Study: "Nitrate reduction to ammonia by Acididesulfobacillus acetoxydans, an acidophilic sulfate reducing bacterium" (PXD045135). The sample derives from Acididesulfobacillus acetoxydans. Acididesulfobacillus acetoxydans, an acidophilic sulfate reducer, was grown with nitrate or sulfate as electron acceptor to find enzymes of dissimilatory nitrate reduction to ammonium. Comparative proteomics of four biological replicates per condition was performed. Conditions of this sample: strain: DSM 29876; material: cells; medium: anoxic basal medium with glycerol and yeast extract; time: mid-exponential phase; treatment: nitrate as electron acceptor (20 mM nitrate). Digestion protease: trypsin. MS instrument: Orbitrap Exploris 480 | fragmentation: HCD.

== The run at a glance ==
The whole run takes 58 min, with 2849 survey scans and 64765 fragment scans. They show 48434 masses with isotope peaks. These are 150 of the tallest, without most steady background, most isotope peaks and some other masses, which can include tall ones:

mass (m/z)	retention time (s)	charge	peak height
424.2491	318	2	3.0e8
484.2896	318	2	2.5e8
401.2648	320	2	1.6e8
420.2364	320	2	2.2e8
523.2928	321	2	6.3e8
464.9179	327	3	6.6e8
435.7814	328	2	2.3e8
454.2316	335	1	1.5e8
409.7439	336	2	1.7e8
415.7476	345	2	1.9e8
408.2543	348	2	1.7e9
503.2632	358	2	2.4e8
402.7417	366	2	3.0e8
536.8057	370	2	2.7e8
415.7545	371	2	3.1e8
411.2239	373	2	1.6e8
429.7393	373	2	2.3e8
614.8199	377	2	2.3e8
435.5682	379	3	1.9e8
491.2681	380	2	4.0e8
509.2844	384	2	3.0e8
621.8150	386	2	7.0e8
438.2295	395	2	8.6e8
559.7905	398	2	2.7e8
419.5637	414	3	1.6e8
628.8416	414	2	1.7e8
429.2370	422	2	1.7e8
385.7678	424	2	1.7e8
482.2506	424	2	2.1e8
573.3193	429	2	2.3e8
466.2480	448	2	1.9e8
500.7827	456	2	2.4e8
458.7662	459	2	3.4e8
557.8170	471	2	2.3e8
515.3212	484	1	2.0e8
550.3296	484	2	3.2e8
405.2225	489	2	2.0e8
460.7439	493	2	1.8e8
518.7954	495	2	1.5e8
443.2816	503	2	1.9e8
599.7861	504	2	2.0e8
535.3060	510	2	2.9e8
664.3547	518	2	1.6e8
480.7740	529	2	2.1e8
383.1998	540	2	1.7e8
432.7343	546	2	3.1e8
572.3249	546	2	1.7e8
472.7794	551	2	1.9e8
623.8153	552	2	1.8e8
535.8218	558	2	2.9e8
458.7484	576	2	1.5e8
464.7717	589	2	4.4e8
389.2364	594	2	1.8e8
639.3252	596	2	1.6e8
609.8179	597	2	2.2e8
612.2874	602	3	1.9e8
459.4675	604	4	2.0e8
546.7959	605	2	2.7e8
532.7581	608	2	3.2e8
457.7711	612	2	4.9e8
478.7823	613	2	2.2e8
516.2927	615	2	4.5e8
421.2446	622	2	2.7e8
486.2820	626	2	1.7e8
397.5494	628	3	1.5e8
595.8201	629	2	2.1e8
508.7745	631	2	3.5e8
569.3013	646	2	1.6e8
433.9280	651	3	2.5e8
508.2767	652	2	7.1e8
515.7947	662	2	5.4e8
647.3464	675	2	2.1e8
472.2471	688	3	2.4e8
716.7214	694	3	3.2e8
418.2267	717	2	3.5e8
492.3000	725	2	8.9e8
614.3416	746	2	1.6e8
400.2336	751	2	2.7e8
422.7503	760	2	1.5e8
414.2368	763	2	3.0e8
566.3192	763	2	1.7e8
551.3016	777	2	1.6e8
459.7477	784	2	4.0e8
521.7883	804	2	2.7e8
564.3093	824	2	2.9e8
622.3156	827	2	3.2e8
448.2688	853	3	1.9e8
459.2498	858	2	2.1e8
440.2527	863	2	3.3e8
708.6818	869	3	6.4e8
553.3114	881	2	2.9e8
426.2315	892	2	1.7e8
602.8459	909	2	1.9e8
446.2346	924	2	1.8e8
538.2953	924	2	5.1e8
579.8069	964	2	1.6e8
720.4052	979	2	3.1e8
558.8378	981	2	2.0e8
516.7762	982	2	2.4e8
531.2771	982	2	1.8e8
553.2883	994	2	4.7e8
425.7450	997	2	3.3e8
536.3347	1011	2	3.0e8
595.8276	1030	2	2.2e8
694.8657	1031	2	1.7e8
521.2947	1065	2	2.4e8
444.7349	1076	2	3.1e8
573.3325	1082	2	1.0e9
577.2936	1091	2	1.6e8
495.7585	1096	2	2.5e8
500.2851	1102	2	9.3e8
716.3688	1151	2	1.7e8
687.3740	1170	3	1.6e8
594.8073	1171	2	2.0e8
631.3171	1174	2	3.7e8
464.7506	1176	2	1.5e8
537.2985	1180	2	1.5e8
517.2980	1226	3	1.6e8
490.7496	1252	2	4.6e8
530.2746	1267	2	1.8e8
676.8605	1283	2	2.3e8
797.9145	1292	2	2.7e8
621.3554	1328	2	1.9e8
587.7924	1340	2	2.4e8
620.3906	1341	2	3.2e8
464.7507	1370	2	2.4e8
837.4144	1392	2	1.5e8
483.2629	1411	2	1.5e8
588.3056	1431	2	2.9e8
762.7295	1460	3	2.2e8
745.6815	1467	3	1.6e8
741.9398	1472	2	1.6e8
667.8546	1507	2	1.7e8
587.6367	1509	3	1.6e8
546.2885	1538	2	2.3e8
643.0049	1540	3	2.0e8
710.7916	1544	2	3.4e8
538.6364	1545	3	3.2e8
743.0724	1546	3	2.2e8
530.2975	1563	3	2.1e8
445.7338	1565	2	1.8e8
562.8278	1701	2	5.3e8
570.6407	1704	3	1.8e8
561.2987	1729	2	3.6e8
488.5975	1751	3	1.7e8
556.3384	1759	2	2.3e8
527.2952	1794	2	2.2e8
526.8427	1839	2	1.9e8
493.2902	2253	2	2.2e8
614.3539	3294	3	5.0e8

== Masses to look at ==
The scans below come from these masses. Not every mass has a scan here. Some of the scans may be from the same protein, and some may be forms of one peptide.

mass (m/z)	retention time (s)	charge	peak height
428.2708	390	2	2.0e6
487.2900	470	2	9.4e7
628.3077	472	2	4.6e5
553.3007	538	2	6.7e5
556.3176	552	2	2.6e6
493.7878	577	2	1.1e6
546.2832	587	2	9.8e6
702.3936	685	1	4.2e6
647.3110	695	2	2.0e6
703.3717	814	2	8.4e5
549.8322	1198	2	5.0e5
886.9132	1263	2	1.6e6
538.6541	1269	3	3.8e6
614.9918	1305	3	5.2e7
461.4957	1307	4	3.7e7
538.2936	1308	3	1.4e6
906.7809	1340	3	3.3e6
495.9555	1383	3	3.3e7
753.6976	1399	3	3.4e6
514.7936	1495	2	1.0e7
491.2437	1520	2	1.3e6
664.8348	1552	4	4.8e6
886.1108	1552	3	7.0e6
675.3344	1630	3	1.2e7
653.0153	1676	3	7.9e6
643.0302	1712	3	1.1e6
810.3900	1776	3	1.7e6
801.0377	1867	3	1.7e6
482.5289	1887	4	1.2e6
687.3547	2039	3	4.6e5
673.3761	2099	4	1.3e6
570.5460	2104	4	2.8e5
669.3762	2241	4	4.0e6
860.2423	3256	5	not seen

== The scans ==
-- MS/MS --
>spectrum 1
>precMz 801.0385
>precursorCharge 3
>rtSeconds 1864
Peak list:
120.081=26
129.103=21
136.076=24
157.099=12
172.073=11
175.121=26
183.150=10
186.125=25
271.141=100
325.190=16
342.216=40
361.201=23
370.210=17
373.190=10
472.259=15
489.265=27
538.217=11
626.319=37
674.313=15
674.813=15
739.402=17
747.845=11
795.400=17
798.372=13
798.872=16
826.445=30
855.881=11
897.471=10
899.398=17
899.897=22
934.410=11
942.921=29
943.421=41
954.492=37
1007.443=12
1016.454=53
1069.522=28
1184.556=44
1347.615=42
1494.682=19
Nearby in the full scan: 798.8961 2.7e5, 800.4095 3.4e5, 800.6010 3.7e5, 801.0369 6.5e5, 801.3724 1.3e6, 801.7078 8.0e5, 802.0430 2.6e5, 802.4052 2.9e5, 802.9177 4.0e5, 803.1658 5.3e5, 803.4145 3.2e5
Ions assigned: 271.141 is b(3), 1016.454 is y(17) 2+, 1184.556 is y(10), 1347.615 is y(11), 943.421 is y(16) 2+ isotope, 342.216 is a(4), 954.492 is y(8), 626.319 is y(4), 826.445 is y(6), 942.921 is y(16) 2+, 1069.522 is y(9), 489.265 is y(3), 175.121 is y(1), 120.081 is immonium F, 136.076 is immonium Y, 361.201 is y(2), 899.897 is y(15) 2+ isotope, 129.103 is a(2), 1494.682 is y(12), 370.210 is b(4), 899.398 is y(15) 2+, 739.402 is y(5), 798.872 is y(13) 2+ isotope, 674.813 is y(11) 2+ isotope, 674.313 is y(11) 2+, 798.372 is y(13) 2+, 1007.443 is y(17)-H2O 2+, 157.099 is b(2), 172.073 is internal GN, 855.881 is y(14) 2+, 934.410 is y(16)-NH3 2+, 747.845 is y(12) 2+, 897.471 is y(7)
Candidates, best first:
  VGNVFSSDTFYDDGASLHQWR - very strong, 99%

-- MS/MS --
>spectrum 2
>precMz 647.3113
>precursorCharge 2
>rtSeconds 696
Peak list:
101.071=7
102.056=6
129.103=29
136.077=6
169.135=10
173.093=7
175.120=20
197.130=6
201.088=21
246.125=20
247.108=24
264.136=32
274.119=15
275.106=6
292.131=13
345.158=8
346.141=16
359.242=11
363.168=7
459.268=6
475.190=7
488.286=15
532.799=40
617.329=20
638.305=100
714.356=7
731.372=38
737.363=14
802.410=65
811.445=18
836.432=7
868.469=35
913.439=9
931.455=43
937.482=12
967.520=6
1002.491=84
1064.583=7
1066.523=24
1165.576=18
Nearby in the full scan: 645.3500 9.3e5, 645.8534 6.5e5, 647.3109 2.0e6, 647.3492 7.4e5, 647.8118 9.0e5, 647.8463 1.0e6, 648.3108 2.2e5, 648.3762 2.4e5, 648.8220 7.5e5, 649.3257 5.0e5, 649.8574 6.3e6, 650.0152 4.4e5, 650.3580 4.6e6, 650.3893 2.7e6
Ions assigned: 638.305 is parent-H2O 2+, 1002.491 is y(9), 802.410 is y(7), 931.455 is y(8), 731.372 is y(6), 264.136 is a(2), 201.088 is internal AE, 175.120 is y(1), 617.329 is y(5), 346.141 is b(3)-NH3, 274.119 is b(2)-H2O, 488.286 is y(4), 292.131 is b(2), 359.242 is y(3), 913.439 is y(8)-H2O, 345.158 is b(3)-H2O, 475.190 is b(4)-NH3, 173.093 is internal AE-CO, 363.168 is b(3), 101.071 is a(1), 136.077 is immonium Y, 102.056 is immonium E, 275.106 is b(2)-NH3
Candidates, best first:
  QYAEANEEAIR - very strong, 99%
Likely interfering peptide: KVETVYDNVAR/2 at m/z 647.35, with 459.268 is y(4), 737.363 is y(6), 836.432 is y(7), 937.482 is y(8), 1066.523 is y(9)

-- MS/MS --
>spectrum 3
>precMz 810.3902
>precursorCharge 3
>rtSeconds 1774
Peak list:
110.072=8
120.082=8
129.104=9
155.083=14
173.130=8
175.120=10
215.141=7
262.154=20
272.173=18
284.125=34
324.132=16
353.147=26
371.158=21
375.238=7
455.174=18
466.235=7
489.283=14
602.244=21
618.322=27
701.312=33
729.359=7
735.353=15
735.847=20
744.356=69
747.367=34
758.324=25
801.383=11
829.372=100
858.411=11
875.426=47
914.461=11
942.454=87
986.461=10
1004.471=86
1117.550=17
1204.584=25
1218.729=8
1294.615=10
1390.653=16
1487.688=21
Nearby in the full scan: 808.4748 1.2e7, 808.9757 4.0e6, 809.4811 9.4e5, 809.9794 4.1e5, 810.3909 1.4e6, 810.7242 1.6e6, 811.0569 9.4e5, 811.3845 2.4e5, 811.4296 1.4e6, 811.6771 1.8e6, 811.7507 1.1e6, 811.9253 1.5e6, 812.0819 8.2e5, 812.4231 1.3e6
Ions assigned: 829.372 is b(8), 942.454 is b(9), 1004.471 is y(8), 744.356 is y(13) 2+, 875.426 is y(7), 747.367 is y(6), 284.125 is internal PGE, 701.312 is b(6), 618.322 is y(5), 1204.584 is y(10), 371.158 is internal PGES, 602.244 is b(5), 262.154 is y(2), 735.847 is y(13)-NH3 2+, 455.174 is b(4), 1117.550 is y(9), 1390.653 is y(12), 324.132 is b(3), 735.353 is y(13)-H2O 2+, 489.283 is y(4), 155.083 is internal PG, 914.461 is y(17) 2+, 175.120 is y(1), 986.461 is y(8)-H2O, 120.082 is immonium F, 110.072 is immonium H, 729.359 is y(6)-H2O, 375.238 is y(3)
Candidates, best first:
  DAHMFVGALPGESIEQEENISR - very strong, 99%

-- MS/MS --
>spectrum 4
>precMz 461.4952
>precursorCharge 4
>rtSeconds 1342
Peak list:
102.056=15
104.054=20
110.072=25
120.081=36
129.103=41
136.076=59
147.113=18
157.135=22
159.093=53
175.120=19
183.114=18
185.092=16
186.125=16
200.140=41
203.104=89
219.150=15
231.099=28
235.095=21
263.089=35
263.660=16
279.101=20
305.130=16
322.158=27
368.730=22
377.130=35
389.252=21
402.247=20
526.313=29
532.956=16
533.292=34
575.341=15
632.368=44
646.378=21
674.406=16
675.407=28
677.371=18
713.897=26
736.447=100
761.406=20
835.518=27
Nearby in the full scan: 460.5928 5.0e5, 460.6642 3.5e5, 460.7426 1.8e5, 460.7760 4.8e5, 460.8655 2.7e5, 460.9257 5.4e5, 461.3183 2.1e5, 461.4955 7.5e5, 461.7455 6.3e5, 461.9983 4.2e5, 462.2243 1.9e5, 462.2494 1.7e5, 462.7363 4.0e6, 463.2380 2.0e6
Ions assigned: 736.447 is y(6), 203.104 is a(2), 136.076 is immonium Y, 159.093 is immonium W, 632.368 is y(11) 2+, 526.313 is y(4), 231.099 is b(2), 835.518 is y(7), 713.897 is y(12) 2+, 110.072 is immonium H, 368.730 is y(6) 2+, 389.252 is y(3), 175.120 is y(1), 263.660 is y(4) 2+, 186.125 is y(3)-H2O 2+, 102.056 is immonium E, 575.341 is y(10) 2+
Candidates, best first:
  TEWYNEGKVPLHTLR - very strong, 99%

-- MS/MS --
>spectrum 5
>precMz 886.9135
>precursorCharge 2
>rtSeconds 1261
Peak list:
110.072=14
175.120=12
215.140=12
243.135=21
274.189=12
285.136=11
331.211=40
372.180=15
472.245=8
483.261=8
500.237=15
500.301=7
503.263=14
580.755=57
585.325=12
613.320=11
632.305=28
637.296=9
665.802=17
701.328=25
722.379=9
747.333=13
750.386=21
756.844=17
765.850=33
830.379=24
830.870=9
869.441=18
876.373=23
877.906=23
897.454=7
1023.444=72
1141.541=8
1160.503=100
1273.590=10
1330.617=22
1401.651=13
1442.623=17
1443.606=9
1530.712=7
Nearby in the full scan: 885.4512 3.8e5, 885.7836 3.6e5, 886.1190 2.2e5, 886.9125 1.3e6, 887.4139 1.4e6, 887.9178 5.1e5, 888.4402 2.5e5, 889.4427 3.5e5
Ions assigned: 1160.503 is y(10), 1023.444 is y(9), 580.755 is y(10) 2+, 331.211 is y(3), 765.850 is y(14) 2+, 632.305 is y(6), 701.328 is y(13) 2+, 830.379 is y(15) 2+, 876.373 is y(8), 877.906 is parent-H2O 2+, 1330.617 is y(12), 243.135 is b(2), 750.386 is b(7), 665.802 is y(12) 2+, 756.844 is y(14)-H2O 2+, 1442.623 is b(13), 372.180 is b(3), 500.237 is b(5), 503.263 is y(5), 110.072 is immonium H, 747.333 is y(7), 1401.651 is y(13), 175.120 is y(1), 274.189 is y(2), 215.140 is a(2), 585.325 is a(6), 285.136 is internal HF, 613.320 is b(6), 1273.590 is y(11), 637.296 is y(11) 2+, 1141.541 is b(10), 472.245 is a(5), 897.454 is b(8), 1530.712 is y(14)
Candidates, best first:
  IEEAGIHFEDEGDGVR - very strong, 99%

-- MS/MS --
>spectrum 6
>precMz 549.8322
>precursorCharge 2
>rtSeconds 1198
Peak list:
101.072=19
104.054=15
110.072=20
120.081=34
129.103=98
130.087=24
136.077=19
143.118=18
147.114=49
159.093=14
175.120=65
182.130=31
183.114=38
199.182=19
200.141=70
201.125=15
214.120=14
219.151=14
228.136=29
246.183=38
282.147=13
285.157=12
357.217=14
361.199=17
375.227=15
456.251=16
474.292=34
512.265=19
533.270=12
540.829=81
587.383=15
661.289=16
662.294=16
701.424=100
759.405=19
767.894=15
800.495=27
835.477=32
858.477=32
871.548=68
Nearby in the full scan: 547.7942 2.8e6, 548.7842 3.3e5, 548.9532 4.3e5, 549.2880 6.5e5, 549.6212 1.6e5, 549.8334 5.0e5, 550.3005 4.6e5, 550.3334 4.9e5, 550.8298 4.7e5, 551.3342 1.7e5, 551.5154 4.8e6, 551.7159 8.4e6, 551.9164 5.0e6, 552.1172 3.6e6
Ions assigned: 701.424 is y(6), 129.103 is y(1)-H2O, 540.829 is parent-H2O 2+, 200.141 is a(2), 147.114 is y(1), 246.183 is y(2), 474.292 is y(4), 835.477 is b(8)-H2O, 228.136 is b(2), 800.495 is y(7), 130.087 is y(1)-NH3, 101.072 is a(1), 456.251 is internal NIVE, 587.383 is y(5), 375.227 is y(3), 357.217 is y(3)-H2O, 214.120 is internal VN, 282.147 is b(3)-NH3, 285.157 is internal AVN
Candidates, best first:
  QVAVNIVEVK - very strong, 99%

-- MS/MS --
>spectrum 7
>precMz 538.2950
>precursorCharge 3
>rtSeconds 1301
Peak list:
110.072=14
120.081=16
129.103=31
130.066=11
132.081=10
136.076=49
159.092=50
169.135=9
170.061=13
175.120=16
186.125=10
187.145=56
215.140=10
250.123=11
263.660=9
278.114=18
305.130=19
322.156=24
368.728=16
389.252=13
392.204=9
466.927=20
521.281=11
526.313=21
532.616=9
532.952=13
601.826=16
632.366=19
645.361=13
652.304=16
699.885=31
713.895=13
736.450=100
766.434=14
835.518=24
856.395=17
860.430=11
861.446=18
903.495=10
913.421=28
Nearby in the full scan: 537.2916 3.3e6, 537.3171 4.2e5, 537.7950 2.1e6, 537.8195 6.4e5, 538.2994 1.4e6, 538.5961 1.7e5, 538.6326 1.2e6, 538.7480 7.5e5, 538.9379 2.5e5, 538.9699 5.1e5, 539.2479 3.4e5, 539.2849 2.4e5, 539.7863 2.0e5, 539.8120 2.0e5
Against scan 4, this peptide measures about 230.09 Da lighter. Shared peaks include scan 4's y(3), y(4), y(4) 2+, y(6), y(6) 2+, y(7), y(11) 2+ and y(12) 2+.
Ions assigned: 736.450 is y(6), 187.145 is internal TL-CO, 159.092 is immonium W, 136.076 is immonium Y, 835.518 is y(7), 322.156 is a(2), 526.313 is y(4), 632.366 is y(11) 2+, 278.114 is internal YN, 368.728 is y(6) 2+, 175.120 is y(1), 110.072 is immonium H, 389.252 is y(3), 532.952 is parent-NH3 3+ isotope, 713.895 is y(12) 2+, 186.125 is y(3)-H2O 2+, 215.140 is internal TL, 532.616 is parent-NH3 3+, 263.660 is y(4) 2+
Candidates, best first:
  WYNEGKVPLHTLR - very strong, 99%

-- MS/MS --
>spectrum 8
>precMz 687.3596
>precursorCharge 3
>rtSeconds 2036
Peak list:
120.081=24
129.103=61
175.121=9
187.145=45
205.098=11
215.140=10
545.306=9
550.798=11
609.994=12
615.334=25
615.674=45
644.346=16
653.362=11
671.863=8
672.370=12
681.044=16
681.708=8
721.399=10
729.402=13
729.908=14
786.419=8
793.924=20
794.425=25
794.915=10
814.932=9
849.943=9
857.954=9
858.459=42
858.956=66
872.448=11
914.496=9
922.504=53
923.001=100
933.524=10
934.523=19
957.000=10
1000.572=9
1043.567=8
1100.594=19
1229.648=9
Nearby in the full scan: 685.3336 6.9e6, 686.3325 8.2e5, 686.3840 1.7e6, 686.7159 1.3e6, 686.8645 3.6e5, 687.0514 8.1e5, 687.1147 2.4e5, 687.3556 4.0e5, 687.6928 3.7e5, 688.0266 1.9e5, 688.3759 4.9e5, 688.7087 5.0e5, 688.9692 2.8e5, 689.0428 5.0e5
Ions assigned: 858.459 is y(7)-NH3, 120.081 is immonium F, 1100.594 is y(10), 672.370 is y(12) 2+ isotope, 205.098 is b(2), 550.798 is y(10) 2+, 721.399 is y(13) 2+, 957.000 is y(18) 2+, 175.121 is y(1), 1229.648 is y(11), 671.863 is y(12) 2+, 1043.567 is y(9)
Candidates, best first:
  FGLDGEVLEGPAMQALEKR - strong, 90%

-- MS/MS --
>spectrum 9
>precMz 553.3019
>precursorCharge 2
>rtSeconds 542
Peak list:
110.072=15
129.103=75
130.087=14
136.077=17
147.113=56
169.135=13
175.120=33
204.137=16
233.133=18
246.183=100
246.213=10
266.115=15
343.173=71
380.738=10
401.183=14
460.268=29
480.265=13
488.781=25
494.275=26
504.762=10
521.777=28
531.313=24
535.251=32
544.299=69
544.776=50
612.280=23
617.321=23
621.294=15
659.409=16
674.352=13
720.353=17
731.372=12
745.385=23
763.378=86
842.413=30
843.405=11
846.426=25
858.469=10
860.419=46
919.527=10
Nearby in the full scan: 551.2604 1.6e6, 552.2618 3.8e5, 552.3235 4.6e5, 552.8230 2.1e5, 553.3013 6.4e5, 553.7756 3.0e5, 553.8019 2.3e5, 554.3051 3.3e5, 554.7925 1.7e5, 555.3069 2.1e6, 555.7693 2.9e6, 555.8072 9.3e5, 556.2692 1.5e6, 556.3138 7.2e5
Ions assigned: 246.183 is y(2), 129.103 is y(1)-H2O, 544.299 is parent-H2O 2+, 147.113 is y(1), 544.776 is parent-NH3 2+, 860.419 is b(8), 842.413 is b(8)-H2O, 460.268 is y(4), 488.781 is y(9) 2+, 531.313 is y(5), 745.385 is b(7), 136.077 is immonium Y, 659.409 is y(6), 266.115 is b(3)-H2O, 130.087 is y(1)-NH3, 674.352 is internal PYKAVD, 480.265 is y(9)-NH3 2+, 843.405 is b(8)-NH3, 919.527 is y(8)
Candidates, best first:
  EGPYKAVDVK - very strong, 99%

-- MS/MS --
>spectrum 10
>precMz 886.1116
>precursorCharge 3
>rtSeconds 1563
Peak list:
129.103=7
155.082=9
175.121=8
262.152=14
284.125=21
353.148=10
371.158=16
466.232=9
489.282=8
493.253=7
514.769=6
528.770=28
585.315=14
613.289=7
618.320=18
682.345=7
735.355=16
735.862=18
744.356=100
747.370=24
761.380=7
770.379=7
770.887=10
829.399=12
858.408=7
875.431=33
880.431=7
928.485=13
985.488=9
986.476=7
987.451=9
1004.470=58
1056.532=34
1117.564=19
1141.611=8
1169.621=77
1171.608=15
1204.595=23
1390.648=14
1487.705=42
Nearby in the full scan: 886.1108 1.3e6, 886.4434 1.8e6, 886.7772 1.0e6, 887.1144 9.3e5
Compared with scan 3, this peptide measures about 227.16 Da heavier. The peaks in common include scan 3's y(5), y(6), y(7), y(8), y(9), y(10), y(12) and y(13) 2+. Moved by the same mass: scan 3's b(4) to 682.345 (b(6) here), b(5) to 829.399 (b(7) here), b(6) to 928.485 (b(8) here), b(8) to 1056.532 (b(10) here), b(9) to 1169.621 (b(11) here).
Ions assigned: 744.356 is y(13) 2+, 1169.621 is b(11), 1004.470 is y(8), 1487.705 is y(13), 1056.532 is b(10), 875.431 is y(7), 528.770 is b(10) 2+, 747.370 is y(6), 1204.595 is y(10), 284.125 is internal PGE, 1117.564 is y(9), 618.320 is y(5), 735.862 is y(13)-H2O 2+ isotope, 371.158 is internal PGES, 735.355 is y(13)-H2O 2+, 262.152 is y(2), 585.315 is b(11) 2+, 1390.648 is y(12), 928.485 is b(8), 829.399 is b(7), 770.887 is b(15) 2+ isotope, 985.488 is b(9), 155.082 is internal PG, 987.451 is y(8)-NH3, 489.282 is y(4), 175.121 is y(1), 858.408 is y(7)-NH3, 880.431 is parent-NH3 3+, 613.289 is internal PGESIE, 682.345 is b(6), 761.380 is b(15)-H2O 2+, 770.379 is b(15) 2+, 986.476 is y(8)-H2O, 493.253 is b(9) 2+
Candidates, best first:
  VKDAHMFVGALPGESIEQEENISR - very strong, 99%

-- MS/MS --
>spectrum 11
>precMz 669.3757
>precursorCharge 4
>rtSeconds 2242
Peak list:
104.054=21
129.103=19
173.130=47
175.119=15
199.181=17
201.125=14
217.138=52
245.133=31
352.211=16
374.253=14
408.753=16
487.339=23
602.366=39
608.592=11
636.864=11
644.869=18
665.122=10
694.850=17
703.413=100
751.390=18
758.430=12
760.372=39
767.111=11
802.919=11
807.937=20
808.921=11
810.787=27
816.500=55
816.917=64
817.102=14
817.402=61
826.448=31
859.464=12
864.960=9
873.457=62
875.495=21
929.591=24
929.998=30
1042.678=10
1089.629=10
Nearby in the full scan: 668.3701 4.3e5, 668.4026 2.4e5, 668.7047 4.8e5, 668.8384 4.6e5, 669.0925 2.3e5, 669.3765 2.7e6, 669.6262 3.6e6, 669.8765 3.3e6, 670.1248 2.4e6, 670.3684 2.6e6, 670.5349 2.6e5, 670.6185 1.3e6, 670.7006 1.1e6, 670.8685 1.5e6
Ions assigned: 703.413 is y(6), 816.917 is b(14) 2+, 873.457 is b(15) 2+, 816.500 is y(7), 217.138 is a(2), 602.366 is y(5), 760.372 is b(13) 2+, 245.133 is b(2), 929.998 is b(16) 2+, 810.787 is y(21) 3+, 929.591 is y(8), 487.339 is y(4), 104.054 is immonium M, 352.211 is y(6) 2+, 408.753 is y(7) 2+, 175.119 is y(1), 374.253 is y(3), 767.111 is y(20) 3+, 665.122 is parent-NH3 4+, 1042.678 is y(9)
Candidates, best first:
  MLMTKDDLTRDQALLLLTDLAKR - very strong, 99%

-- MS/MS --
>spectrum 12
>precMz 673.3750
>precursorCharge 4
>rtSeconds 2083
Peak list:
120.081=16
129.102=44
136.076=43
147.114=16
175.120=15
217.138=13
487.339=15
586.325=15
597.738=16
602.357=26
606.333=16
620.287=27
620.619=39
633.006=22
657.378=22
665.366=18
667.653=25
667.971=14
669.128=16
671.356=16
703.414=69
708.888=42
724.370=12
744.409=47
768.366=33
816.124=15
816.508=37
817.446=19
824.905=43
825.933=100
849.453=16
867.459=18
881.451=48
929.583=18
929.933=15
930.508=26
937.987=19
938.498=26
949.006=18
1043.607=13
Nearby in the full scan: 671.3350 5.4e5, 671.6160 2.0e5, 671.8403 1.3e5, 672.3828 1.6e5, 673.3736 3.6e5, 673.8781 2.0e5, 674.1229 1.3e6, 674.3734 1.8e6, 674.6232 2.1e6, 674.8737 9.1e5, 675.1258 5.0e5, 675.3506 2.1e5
Relative to scan 11, the neutral mass is about 16.00 Da heavier. The peaks in common include scan 11's y(1), y(4), y(5), y(6), y(7) and y(8). Moved by the same mass, divided by the ion's charge: that scan's b(13) 2+ to 768.366, b(14) 2+ to 824.905, b(15) 2+ to 881.451, b(16) 2+ to 937.987.
Ions assigned: 703.414 is y(6), 881.451 is b(15) 2+, 824.905 is b(14) 2+, 816.508 is y(7), 768.366 is b(13) 2+, 602.357 is y(5), 657.378 is parent-CH4SO 4+, 937.987 is b(16) 2+, 929.583 is y(8), 175.120 is y(1), 487.339 is y(4)
Candidates, best first:
  M[Oxidation]LMTKDDLTRDQALLLLTDLAKR - weak, 55%
  MLM[Oxidation]TKDDLTRDQALLLLTDLAKR - very weak, 30%
The site of the modification is ambiguous.

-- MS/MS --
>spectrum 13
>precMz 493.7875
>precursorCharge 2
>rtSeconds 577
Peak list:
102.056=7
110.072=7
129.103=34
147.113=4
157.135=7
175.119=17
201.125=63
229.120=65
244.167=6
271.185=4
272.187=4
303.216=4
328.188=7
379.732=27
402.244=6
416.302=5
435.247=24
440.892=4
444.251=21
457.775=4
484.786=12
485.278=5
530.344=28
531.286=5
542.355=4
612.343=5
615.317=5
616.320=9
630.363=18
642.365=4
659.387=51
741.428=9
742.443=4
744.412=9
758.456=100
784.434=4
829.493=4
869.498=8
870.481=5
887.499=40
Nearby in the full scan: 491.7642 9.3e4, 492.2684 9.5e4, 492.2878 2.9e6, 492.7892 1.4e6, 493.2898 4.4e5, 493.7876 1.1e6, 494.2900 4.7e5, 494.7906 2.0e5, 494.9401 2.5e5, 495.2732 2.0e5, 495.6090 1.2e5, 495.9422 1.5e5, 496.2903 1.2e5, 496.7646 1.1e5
Ions assigned: 758.456 is y(6), 229.120 is b(2), 201.125 is a(2), 659.387 is y(5), 887.499 is y(7), 129.103 is y(1)-H2O, 530.344 is y(4), 379.732 is y(6) 2+, 435.247 is y(7)-H2O 2+, 444.251 is y(7) 2+, 484.786 is parent-H2O 2+, 741.428 is y(6)-NH3, 102.056 is immonium E, 328.188 is b(3), 485.278 is parent-NH3 2+, 416.302 is y(3), 642.365 is y(5)-NH3, 147.113 is y(1), 303.216 is y(2)
Candidates, best first:
  VEVENLRK - very strong, 99%

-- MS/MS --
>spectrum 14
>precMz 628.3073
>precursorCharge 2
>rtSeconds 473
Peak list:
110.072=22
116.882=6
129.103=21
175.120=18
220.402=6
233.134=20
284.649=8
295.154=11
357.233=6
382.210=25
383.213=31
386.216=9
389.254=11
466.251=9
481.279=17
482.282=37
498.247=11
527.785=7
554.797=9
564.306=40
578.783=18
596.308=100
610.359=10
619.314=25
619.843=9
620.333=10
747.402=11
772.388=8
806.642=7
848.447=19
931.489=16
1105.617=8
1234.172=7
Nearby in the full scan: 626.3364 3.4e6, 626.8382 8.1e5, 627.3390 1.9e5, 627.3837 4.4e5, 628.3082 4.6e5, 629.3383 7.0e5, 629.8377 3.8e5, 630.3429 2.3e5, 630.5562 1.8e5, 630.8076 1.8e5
Ions assigned: 596.308 is parent-CH4SO 2+, 619.314 is y(5), 233.134 is a(2), 848.447 is y(7), 175.120 is y(1), 931.489 is y(8)-CH4SO, 389.254 is y(3), 747.402 is y(6), 498.247 is y(8) 2+, 466.251 is y(8)-CH4SO 2+, 554.797 is y(9) 2+
Candidates, best first:
  M[Oxidation]LM[Oxidation]TKDDLTR - very strong, 99%

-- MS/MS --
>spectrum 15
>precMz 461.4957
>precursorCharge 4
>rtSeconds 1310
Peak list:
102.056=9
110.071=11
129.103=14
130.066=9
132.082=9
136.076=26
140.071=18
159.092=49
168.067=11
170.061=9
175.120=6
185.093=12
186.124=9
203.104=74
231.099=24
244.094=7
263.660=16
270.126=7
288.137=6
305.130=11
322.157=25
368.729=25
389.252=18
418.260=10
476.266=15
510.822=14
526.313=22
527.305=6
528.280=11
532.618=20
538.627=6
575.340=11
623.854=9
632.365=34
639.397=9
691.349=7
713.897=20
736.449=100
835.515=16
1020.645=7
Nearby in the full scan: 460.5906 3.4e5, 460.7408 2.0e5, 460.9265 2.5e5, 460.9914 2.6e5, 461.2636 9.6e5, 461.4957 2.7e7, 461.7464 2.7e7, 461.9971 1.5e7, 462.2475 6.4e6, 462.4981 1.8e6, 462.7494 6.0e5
The same precursor as scan 4. The peaks in common include that scan's y(4), y(4) 2+, y(6), y(6) 2+, y(7), y(10) 2+, y(11) 2+ and y(12) 2+.
Ions assigned: 736.449 is y(6), 203.104 is a(2), 159.092 is immonium W, 632.365 is y(11) 2+, 136.076 is immonium Y, 368.729 is y(6) 2+, 231.099 is b(2), 526.313 is y(4), 713.897 is y(12) 2+, 389.252 is y(3), 835.515 is y(7), 263.660 is y(4) 2+, 476.266 is y(12) 3+, 510.822 is y(9) 2+, 110.071 is immonium H, 575.340 is y(10) 2+, 418.260 is y(7) 2+, 102.056 is immonium E, 186.124 is y(3)-H2O 2+, 639.397 is y(5), 623.854 is y(11)-NH3 2+, 1020.645 is y(9), 244.094 is internal NE, 175.120 is y(1)
Candidates, best first:
  TEWYNEGKVPLHTLR - very strong, 99%

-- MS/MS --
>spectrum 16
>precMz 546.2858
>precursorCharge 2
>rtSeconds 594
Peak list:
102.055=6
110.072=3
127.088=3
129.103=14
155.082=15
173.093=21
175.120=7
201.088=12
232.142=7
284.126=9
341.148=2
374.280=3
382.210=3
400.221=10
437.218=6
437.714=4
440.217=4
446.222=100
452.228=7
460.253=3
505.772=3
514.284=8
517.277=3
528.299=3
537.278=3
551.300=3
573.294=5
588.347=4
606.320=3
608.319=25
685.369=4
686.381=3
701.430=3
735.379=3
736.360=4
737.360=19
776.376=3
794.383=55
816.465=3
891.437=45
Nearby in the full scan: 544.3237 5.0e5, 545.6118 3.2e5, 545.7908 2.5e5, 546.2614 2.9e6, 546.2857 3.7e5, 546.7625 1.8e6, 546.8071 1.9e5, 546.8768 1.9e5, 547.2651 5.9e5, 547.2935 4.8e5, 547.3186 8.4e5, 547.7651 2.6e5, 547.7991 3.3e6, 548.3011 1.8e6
Ions assigned: 400.221 is y(7)-NH3 2+, 514.284 is parent-CH4SO 2+, 175.120 is y(1), 232.142 is y(2), 588.347 is y(5), 440.217 is b(5)-CH4SO, 701.430 is y(6), 460.253 is y(4), 816.465 is y(7), 537.278 is parent-H2O 2+
Candidates, best first:
  M[Oxidation]GADIKIDGR - strong, 90%
Likely interfering peptide: AEPGEGVNYR/2 at m/z 546.26, with 201.088 is b(2), 452.228 is y(3), 551.300 is y(4), 608.319 is y(5), 737.360 is y(6), 794.383 is y(7), 891.437 is y(8)

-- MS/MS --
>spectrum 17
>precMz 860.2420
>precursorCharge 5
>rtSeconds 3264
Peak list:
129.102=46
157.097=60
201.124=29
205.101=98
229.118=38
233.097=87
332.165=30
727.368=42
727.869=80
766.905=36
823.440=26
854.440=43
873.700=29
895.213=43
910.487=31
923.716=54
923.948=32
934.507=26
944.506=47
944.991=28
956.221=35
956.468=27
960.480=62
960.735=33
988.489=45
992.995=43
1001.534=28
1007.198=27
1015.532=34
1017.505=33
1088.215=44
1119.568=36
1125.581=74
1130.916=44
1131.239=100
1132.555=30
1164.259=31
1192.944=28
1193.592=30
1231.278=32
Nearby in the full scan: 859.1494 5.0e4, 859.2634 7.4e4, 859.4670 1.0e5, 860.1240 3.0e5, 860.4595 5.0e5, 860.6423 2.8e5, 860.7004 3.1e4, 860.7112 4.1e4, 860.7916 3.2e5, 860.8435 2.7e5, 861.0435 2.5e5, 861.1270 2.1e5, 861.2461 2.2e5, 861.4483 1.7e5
Ions assigned: no assignments
Candidates, best first: unassigned

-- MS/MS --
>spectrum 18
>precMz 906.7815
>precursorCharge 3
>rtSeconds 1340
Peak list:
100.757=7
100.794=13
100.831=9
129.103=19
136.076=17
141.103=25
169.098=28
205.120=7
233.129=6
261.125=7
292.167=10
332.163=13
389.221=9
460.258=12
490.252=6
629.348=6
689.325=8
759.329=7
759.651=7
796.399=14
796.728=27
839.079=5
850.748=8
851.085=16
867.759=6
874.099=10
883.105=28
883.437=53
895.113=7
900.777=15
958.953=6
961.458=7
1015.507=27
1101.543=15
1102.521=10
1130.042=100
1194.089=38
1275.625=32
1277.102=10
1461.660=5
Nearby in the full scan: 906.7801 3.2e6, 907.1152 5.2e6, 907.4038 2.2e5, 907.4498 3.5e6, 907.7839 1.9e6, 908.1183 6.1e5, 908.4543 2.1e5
Ions assigned: 1130.042 is y(22) 2+, 883.437 is y(25) 3+ isotope, 1194.089 is y(23) 2+, 1275.625 is y(24) 2+, 883.105 is y(25) 3+, 169.098 is b(2), 1015.507 is y(19) 2+, 796.728 is y(23) 3+ isotope, 141.103 is a(2), 136.076 is immonium Y, 851.085 is y(24) 3+ isotope, 1101.543 is y(21) 2+, 900.777 is parent-H2O 3+, 796.399 is y(23) 3+, 332.163 is b(3), 460.258 is b(4), 292.167 is internal YK, 389.221 is internal PYK, 850.748 is y(24) 3+, 689.325 is b(7), 205.120 is y(2), 261.125 is internal PY, 961.458 is y(9), 629.348 is b(11) 2+, 490.252 is y(5), 958.953 is y(18) 2+, 233.129 is internal PY-CO, 1461.660 is y(15)
Candidates, best first:
  APYKGGDLWLRPGSGSDRDEAPSTSV - strong, 90%

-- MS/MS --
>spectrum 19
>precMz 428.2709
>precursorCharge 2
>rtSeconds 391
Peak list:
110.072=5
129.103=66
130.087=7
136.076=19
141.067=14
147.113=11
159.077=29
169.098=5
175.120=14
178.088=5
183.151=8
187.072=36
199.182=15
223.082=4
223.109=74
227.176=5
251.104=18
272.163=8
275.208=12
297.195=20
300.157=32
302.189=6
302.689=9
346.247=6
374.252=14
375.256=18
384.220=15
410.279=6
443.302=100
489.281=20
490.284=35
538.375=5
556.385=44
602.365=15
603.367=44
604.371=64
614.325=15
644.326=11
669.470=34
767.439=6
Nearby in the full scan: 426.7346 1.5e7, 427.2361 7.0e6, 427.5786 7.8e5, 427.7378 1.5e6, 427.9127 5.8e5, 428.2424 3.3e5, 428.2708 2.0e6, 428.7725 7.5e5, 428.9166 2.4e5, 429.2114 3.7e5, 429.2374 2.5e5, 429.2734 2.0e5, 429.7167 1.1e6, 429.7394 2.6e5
Ions assigned: 443.302 is y(4), 129.103 is y(1)-H2O, 556.385 is y(5), 187.072 is b(2), 669.470 is y(6), 300.157 is b(3), 159.077 is a(2), 297.195 is internal PAK, 275.208 is y(2), 147.113 is y(1), 272.163 is a(3), 130.087 is y(1)-NH3, 410.279 is internal LPAK, 346.247 is y(3)
Candidates, best first:
  GEILPAKK - very strong, 99%

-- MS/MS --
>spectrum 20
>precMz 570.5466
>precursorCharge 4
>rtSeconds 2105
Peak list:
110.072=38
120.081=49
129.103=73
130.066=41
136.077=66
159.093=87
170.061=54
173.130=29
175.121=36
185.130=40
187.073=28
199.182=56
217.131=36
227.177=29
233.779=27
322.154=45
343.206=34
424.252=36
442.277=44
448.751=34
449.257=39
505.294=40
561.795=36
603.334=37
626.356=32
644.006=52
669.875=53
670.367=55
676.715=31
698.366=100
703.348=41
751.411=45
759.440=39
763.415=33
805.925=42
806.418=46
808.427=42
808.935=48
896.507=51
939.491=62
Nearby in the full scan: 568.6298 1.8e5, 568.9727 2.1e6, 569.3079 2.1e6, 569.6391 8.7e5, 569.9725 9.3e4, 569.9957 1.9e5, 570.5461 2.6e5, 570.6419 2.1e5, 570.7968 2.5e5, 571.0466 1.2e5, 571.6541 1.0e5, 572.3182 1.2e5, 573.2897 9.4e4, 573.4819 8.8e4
Ions assigned: 698.366 is y(17) 3+, 159.093 is immonium W, 136.077 is immonium Y, 199.182 is internal LL-CO, 669.875 is y(11) 2+, 644.006 is y(16) 3+, 896.507 is y(7), 808.935 is y(13) 2+ isotope, 322.154 is a(2), 751.411 is y(12) 2+, 808.427 is y(13) 2+, 505.294 is y(8) 2+, 759.440 is y(6), 449.257 is y(7) 2+ isotope, 110.072 is immonium H, 175.121 is y(1), 448.751 is y(7) 2+, 626.356 is y(10) 2+, 227.177 is internal LL, 187.073 is internal AD
Candidates, best first:
  WYADKNYSELLHEDLKVR - very strong, 99%

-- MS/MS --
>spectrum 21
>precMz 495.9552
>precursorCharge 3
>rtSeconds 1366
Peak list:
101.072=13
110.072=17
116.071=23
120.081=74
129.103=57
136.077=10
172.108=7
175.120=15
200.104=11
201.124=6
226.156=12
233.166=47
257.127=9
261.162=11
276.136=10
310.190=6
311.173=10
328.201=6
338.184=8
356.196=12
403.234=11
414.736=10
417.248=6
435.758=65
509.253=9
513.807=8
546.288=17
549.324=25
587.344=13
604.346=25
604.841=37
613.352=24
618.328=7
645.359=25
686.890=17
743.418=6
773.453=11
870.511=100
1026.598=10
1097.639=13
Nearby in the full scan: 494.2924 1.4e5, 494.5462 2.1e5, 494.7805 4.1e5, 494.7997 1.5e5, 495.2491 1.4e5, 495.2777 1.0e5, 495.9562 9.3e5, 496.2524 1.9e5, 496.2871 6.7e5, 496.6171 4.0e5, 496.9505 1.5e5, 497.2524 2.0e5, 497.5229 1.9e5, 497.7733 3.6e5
Ions assigned: 870.511 is y(7), 120.081 is immonium F, 435.758 is y(7) 2+, 233.166 is a(2), 604.841 is y(11)-NH3 2+, 645.359 is y(5), 604.346 is y(11)-H2O 2+, 549.324 is y(10) 2+, 613.352 is y(11) 2+, 686.890 is y(12) 2+, 546.288 is y(4), 175.120 is y(1), 1097.639 is y(10), 101.072 is immonium Q, 356.196 is internal QAGV, 226.156 is internal PK, 261.162 is b(2), 200.104 is internal QA, 773.453 is y(6), 1026.598 is y(9), 276.136 is internal FQ, 257.127 is internal QAG, 513.807 is y(9) 2+, 172.108 is internal QA-CO, 417.248 is y(3)
Candidates, best first:
  LFQAGVPKVEIER - very strong, 99%

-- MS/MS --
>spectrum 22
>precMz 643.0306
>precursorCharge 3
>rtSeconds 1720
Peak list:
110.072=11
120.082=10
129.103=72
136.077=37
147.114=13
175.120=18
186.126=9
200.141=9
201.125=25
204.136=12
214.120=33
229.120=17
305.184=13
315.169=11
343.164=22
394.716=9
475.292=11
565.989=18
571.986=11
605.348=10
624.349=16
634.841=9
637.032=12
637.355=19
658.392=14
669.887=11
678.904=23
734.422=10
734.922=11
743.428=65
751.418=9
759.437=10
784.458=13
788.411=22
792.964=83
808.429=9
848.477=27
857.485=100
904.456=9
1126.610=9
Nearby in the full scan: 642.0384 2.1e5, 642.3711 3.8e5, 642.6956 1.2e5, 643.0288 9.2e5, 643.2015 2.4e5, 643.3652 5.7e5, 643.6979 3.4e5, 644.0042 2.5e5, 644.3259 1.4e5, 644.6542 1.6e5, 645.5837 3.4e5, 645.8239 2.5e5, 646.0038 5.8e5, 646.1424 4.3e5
Ions assigned: 857.485 is y(15) 2+, 792.964 is y(14) 2+, 129.103 is y(1)-H2O, 743.428 is y(13) 2+, 214.120 is b(3), 848.477 is y(15)-H2O 2+, 201.125 is y(4)-NH3 2+, 678.904 is y(12) 2+, 343.164 is b(4), 637.355 is parent-NH3 3+, 229.120 is internal VE, 305.184 is y(3), 147.114 is y(1), 204.136 is y(2), 637.032 is parent-H2O 3+, 475.292 is y(5), 315.169 is a(4), 734.922 is y(13)-NH3 2+, 734.422 is y(13)-H2O 2+, 186.126 is a(3)
Candidates, best first:
  GGVEVENLRKQLEGLTGK - strong, 90%

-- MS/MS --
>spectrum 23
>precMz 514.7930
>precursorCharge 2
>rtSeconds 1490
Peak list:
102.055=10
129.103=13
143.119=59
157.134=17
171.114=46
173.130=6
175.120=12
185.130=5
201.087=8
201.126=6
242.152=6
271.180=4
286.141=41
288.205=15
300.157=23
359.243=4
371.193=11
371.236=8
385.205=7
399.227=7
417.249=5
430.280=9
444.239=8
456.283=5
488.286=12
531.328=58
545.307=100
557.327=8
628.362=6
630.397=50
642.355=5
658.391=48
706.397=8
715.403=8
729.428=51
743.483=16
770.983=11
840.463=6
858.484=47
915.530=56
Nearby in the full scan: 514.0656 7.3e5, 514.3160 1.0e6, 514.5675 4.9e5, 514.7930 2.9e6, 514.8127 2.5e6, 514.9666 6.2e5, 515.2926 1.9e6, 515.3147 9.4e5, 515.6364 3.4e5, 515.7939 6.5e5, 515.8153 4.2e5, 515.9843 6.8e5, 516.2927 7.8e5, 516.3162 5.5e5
Ions assigned: 545.307 is y(5), 143.119 is a(2), 729.428 is y(7), 658.391 is y(6), 171.114 is b(2), 300.157 is b(3), 157.134 is internal AL-CO, 288.205 is y(2), 175.120 is y(1), 488.286 is y(4), 371.193 is b(4), 102.055 is immonium E, 201.087 is internal EA, 840.463 is y(8)-H2O, 242.152 is internal ALG, 185.130 is internal AL, 417.249 is y(3), 271.180 is y(2)-NH3
Candidates, best first:
  GLEALGAEIR - very strong, 99%
Likely interfering peptide: RVGMIAAIERGEKI/3 at m/z 514.97, with 444.239 is b(4), 557.327 is b(5), 628.362 is b(6), 915.530 is y(8)

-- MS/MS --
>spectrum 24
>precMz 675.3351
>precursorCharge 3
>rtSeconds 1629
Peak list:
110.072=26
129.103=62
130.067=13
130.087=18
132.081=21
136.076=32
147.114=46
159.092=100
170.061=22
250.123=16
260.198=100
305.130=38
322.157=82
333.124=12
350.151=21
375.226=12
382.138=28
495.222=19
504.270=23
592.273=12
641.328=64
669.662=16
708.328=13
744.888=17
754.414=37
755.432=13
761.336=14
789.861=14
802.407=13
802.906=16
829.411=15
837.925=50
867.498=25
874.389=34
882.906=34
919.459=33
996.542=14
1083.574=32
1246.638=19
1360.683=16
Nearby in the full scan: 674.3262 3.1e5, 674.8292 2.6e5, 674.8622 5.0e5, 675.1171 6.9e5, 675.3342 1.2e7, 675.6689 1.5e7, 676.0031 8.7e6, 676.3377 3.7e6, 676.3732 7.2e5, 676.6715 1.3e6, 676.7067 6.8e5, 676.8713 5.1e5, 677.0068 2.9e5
Ions assigned: 260.198 is y(2), 159.092 is immonium W, 322.157 is a(2), 641.328 is y(5), 129.103 is y(1)-H2O, 837.925 is y(14) 2+, 147.114 is y(1), 754.414 is y(6), 882.906 is b(14) 2+, 874.389 is b(14)-NH3 2+, 919.459 is y(15) 2+, 1083.574 is y(9), 136.076 is immonium Y, 382.138 is internal HED, 110.072 is immonium H, 867.498 is y(7), 504.270 is y(4), 350.151 is b(2), 495.222 is internal LHED, 1246.638 is y(10), 130.087 is y(1)-NH3, 744.888 is y(12) 2+, 1360.683 is y(11), 669.662 is parent-NH3 3+, 802.906 is y(13) 2+ isotope, 829.411 is y(14)-NH3 2+, 761.336 is b(6)-NH3, 996.542 is y(8), 802.407 is y(13) 2+, 375.226 is y(3)
Candidates, best first:
  WYADKNYSELLHEDLK - very strong, 99%

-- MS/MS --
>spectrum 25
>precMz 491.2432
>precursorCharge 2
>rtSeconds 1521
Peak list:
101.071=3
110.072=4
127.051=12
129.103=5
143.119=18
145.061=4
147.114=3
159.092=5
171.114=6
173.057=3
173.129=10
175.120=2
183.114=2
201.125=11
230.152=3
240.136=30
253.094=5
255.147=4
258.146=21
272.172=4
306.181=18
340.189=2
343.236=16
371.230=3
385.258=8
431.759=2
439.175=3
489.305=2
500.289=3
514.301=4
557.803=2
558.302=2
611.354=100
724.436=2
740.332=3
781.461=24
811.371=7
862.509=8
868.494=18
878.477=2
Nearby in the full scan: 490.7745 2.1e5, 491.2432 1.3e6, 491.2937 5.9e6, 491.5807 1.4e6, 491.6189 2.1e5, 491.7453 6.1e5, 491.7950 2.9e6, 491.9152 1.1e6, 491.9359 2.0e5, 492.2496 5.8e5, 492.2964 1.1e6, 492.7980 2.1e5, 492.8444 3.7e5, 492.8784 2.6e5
Ions assigned: 143.119 is a(2), 201.125 is y(2)-NH3, 811.371 is y(7), 171.114 is b(2), 129.103 is y(1)-H2O, 147.114 is y(1), 740.332 is y(6)
Candidates, best first:
  GLADEFMAK - strong, 90%
Likely interfering peptide: LSGLPELPR/2 at m/z 491.29, with 175.120 is y(1), 258.146 is b(3), 272.172 is y(2), 371.230 is b(4), 385.258 is y(3), 514.301 is y(4), 611.354 is y(5), 724.436 is y(6), 781.461 is y(7), 868.494 is y(8)

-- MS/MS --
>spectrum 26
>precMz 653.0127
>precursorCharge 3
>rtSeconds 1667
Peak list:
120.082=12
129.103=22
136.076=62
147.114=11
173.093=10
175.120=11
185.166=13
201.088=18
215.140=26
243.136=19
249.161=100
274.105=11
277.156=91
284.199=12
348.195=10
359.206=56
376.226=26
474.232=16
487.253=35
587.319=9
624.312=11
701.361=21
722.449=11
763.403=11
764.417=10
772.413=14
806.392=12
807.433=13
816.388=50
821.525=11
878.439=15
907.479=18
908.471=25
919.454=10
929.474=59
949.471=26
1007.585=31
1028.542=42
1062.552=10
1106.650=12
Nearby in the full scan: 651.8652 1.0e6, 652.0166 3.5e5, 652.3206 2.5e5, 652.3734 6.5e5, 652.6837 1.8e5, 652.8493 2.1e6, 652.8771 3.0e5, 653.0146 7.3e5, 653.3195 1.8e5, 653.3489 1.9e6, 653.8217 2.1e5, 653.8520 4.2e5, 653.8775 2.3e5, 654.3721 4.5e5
Ions assigned: 249.161 is a(2), 277.156 is b(2), 136.076 is immonium Y, 487.253 is y(4), 129.103 is y(1)-H2O, 120.082 is immonium F, 147.114 is y(1), 624.312 is y(5), 348.195 is b(3)
Candidates, best first:
  LYAFINQQEILHPNEK - strong, 90%
Likely interfering peptide: ELIADSVEVMAK/2 at m/z 652.85, with 243.136 is b(2), 763.403 is y(7), 878.439 is y(8), 949.471 is y(9), 1062.552 is y(10)

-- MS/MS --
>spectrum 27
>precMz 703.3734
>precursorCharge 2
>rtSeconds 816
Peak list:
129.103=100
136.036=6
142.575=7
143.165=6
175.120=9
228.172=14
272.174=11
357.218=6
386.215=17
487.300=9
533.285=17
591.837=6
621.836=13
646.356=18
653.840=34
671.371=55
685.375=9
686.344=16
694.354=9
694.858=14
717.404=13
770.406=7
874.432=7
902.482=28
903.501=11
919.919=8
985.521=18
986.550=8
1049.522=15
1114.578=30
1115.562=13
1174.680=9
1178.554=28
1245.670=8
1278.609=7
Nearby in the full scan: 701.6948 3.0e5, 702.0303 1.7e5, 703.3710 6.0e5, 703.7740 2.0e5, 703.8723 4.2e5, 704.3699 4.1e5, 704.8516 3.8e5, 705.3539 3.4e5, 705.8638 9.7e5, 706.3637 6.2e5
Ions assigned: 671.371 is parent-CH4SO 2+, 653.840 is y(12) 2+, 1178.554 is y(11), 902.482 is y(9), 985.521 is y(10)-CH4SO, 646.356 is y(6), 533.285 is y(5), 386.215 is y(4), 1049.522 is y(10), 694.858 is parent-NH3 2+, 228.172 is b(2), 717.404 is y(7), 621.836 is y(12)-CH4SO 2+, 175.120 is y(1), 694.354 is parent-H2O 2+, 357.218 is b(3)
Candidates, best first:
  VKEM[Oxidation]GQALFGPGR - very strong, 99%

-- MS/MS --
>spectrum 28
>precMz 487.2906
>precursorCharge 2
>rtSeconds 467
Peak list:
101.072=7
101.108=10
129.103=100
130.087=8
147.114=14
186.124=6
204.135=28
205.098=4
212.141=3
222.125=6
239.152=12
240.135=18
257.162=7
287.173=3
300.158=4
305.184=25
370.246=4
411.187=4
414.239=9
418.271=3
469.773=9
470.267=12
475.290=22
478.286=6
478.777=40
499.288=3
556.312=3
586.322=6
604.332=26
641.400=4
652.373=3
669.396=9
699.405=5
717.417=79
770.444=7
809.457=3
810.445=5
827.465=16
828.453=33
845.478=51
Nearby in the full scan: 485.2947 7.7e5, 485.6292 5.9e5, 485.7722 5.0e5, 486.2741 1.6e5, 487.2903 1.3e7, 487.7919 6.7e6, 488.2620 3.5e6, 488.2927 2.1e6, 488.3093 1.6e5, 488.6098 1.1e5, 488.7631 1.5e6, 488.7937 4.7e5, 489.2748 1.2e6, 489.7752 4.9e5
Against scan 22, the neutral mass is about 953.50 Da lighter. The peaks in common include that scan's y(1), y(2), y(3) and y(5).
Ions assigned: 129.103 is y(1)-H2O, 717.417 is y(7), 845.478 is y(8), 478.777 is parent-NH3 2+, 828.453 is y(8)-NH3, 204.135 is y(2), 604.332 is y(6), 305.184 is y(3), 475.290 is y(5), 240.135 is b(2)-NH3, 827.465 is b(8), 147.114 is y(1), 239.152 is b(2)-H2O, 101.108 is a(1), 669.396 is b(6), 414.239 is b(8) 2+, 130.087 is y(1)-NH3, 257.162 is b(2), 101.072 is immonium Q, 770.444 is b(7), 478.286 is parent-H2O 2+, 186.124 is y(2)-H2O, 586.322 is y(6)-H2O, 699.405 is y(7)-H2O, 810.445 is b(8)-NH3, 370.246 is b(3), 641.400 is a(6), 300.158 is internal LEG, 418.271 is y(4), 556.312 is b(5), 499.288 is b(4), 287.173 is y(3)-H2O, 652.373 is b(6)-NH3, 809.457 is b(8)-H2O
Candidates, best first:
  KQLEGLTGK - very strong, 99%

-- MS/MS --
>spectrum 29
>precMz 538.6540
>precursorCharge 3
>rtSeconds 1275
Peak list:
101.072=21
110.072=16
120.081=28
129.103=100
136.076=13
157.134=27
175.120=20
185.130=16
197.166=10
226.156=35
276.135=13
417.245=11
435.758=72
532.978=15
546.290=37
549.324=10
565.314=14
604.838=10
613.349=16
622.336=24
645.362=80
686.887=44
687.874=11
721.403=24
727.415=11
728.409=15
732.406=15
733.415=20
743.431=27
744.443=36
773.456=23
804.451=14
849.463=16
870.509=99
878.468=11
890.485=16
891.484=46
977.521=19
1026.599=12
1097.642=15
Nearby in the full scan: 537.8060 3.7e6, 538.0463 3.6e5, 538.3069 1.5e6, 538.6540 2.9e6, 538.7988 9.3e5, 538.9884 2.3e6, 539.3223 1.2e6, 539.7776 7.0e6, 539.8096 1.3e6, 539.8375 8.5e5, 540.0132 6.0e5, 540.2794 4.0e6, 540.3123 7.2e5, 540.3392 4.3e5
Against scan 21, the neutral mass is about 128.10 Da heavier. Recurring here: that scan's y(6), y(7), y(7) 2+, y(9), y(10), y(10) 2+, y(11) 2+ and y(12) 2+.
Ions assigned: 870.509 is y(7), 645.362 is y(5), 435.758 is y(7) 2+, 686.887 is y(12) 2+, 546.290 is y(4), 744.443 is b(7), 226.156 is internal PK, 120.081 is immonium F, 743.431 is y(13) 2+, 773.456 is y(6), 101.072 is immonium Q, 175.120 is y(1), 613.349 is y(11) 2+, 1097.642 is y(10), 532.978 is parent-NH3 3+, 276.135 is internal FQ, 1026.599 is y(9), 417.245 is y(3), 727.415 is b(7)-NH3, 604.838 is y(11)-NH3 2+, 549.324 is y(10) 2+
Candidates, best first:
  KLFQAGVPKVEIER - very strong, 99%

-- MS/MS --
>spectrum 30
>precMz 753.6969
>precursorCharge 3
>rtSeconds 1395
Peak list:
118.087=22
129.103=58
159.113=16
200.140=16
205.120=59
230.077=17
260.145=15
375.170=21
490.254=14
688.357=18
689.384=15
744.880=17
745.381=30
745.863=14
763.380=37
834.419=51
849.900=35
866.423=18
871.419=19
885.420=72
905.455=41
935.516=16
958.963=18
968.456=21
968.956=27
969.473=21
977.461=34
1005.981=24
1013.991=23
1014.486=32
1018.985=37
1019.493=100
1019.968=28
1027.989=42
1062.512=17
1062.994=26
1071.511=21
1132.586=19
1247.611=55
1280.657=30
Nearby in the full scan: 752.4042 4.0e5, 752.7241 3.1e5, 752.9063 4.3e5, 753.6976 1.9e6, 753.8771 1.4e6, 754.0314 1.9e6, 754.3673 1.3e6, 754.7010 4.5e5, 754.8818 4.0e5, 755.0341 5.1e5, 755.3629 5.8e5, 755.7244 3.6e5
Against scan 18, this peptide measures about 459.25 Da lighter. Shared peaks include that scan's y(2), y(5) and y(18) 2+. Moved by the same mass: that scan's b(7) to 230.077 (b(3) here).
Ions assigned: 885.420 is b(17) 2+, 205.120 is y(2), 1027.989 is b(20) 2+, 1018.985 is b(20)-H2O 2+, 849.900 is b(16) 2+, 977.461 is b(19) 2+, 968.956 is b(19)-NH3 2+, 1062.994 is b(21)-NH3 2+, 118.087 is y(1), 1071.511 is b(21) 2+, 968.456 is b(19)-H2O 2+, 958.963 is y(18) 2+, 230.077 is b(3), 490.254 is y(5)
Candidates, best first:
  GGDLWLRPGSGSDRDEAPSTSV - strong, 90%
Likely interfering peptide: MKDLNAASVEAAMR/2 at m/z 753.88, with 260.145 is b(2), 375.170 is b(3), 763.380 is y(7), 834.419 is y(8), 905.455 is y(9), 1132.586 is y(11), 1247.611 is y(12)

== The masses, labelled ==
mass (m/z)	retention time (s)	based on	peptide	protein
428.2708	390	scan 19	GEILPAKK	rpsC
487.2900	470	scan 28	KQLEGLTGK	rpsC
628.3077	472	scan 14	M[Oxidation]LM[Oxidation]TKDDLTR	Cytosolic protein (A0A8S0W9E1)
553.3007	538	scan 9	EGPYKAVDVK	murA
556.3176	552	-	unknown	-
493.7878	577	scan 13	VEVENLRK	rpsC
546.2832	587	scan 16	M[Oxidation]GADIKIDGR	murA
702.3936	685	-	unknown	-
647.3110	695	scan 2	QYAEANEEAIR	FAD dependent oxidoreductase (A0A8S0W4I1)
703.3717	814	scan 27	VKEM[Oxidation]GQALFGPGR	Multimeric flavodoxin WrbA (A0A8S0W8M1)
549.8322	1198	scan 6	QVAVNIVEVK	rpsC
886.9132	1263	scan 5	IEEAGIHFEDEGDGVR	murA
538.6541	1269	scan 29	KLFQAGVPKVEIER	rpsC
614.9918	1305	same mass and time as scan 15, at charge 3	TEWYNEGKVPLHTLR	rpsC
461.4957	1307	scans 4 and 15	TEWYNEGKVPLHTLR	rpsC
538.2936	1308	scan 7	WYNEGKVPLHTLR	rpsC
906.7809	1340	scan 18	APYKGGDLWLRPGSGSDRDEAPSTSV	Multimeric flavodoxin WrbA (A0A8S0W8M1)
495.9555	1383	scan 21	LFQAGVPKVEIER	rpsC
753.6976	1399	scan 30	GGDLWLRPGSGSDRDEAPSTSV	Multimeric flavodoxin WrbA (A0A8S0W8M1)
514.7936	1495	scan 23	GLEALGAEIR	murA
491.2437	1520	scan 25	GLADEFMAK	FAD dependent oxidoreductase (A0A8S0W4I1)
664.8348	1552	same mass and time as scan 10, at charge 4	VKDAHMFVGALPGESIEQEENISR	Multimeric flavodoxin WrbA (A0A8S0W8M1)
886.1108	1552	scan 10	VKDAHMFVGALPGESIEQEENISR	Multimeric flavodoxin WrbA (A0A8S0W8M1)
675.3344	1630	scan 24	WYADKNYSELLHEDLK	rpsC
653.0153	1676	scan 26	LYAFINQQEILHPNEK	Cytosolic protein (A0A8S0W9E1)
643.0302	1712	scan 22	GGVEVENLRKQLEGLTGK	rpsC
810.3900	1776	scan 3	DAHMFVGALPGESIEQEENISR	Multimeric flavodoxin WrbA (A0A8S0W8M1)
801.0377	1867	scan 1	VGNVFSSDTFYDDGASLHQWR	deoD
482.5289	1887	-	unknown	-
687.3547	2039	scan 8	FGLDGEVLEGPAMQALEKR	FAD dependent oxidoreductase (A0A8S0W4I1)
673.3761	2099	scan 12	M[Oxidation]LMTKDDLTRDQALLLLTDLAKR (site uncertain)	Cytosolic protein (A0A8S0W9E1)
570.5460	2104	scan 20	WYADKNYSELLHEDLKVR	rpsC
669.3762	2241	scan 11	MLMTKDDLTRDQALLLLTDLAKR	Cytosolic protein (A0A8S0W9E1)
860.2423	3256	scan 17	unknown	-

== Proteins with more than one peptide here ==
- Scans 2, 8 and 25: 3 peptides of FAD dependent oxidoreductase (DEACI_2803, A0A8S0W4I1). These scans cover residues 5-13, 104-114 and 490-508 of its 520 residues.
- Scans 3, 10, 18, 27 and 30: 5 peptides of Multimeric flavodoxin WrbA (DEACI_2590, A0A8S0W8M1). These scans cover residues 146-182 and 266-291 of its 291 residues.
- Scans 4, 6, 7, 13, 15, 19, 20, 21, 22, 24, 28 and 29: 11 peptides of Small ribosomal subunit protein uS3 (rpsC, A0A8S0XVA3). These scans cover residues 22-39, 45-58, 79-106, 164-178 and 204-211 of its 219 residues.
- Scans 5, 9, 16 and 23: 4 peptides of UDP-N-acetylglucosamine 1-carboxyvinyltransferase (murA, A0A8S0VVK7). These scans cover residues 129-138, 266-281, 285-294 and 340-349 of its 416 residues.
- Scans 11, 12, 14 and 26: 3 peptides of Cytosolic protein (DEACI_0978, A0A8S0W9E1). These scans cover residues 1-23 and 86-101 of its 171 residues.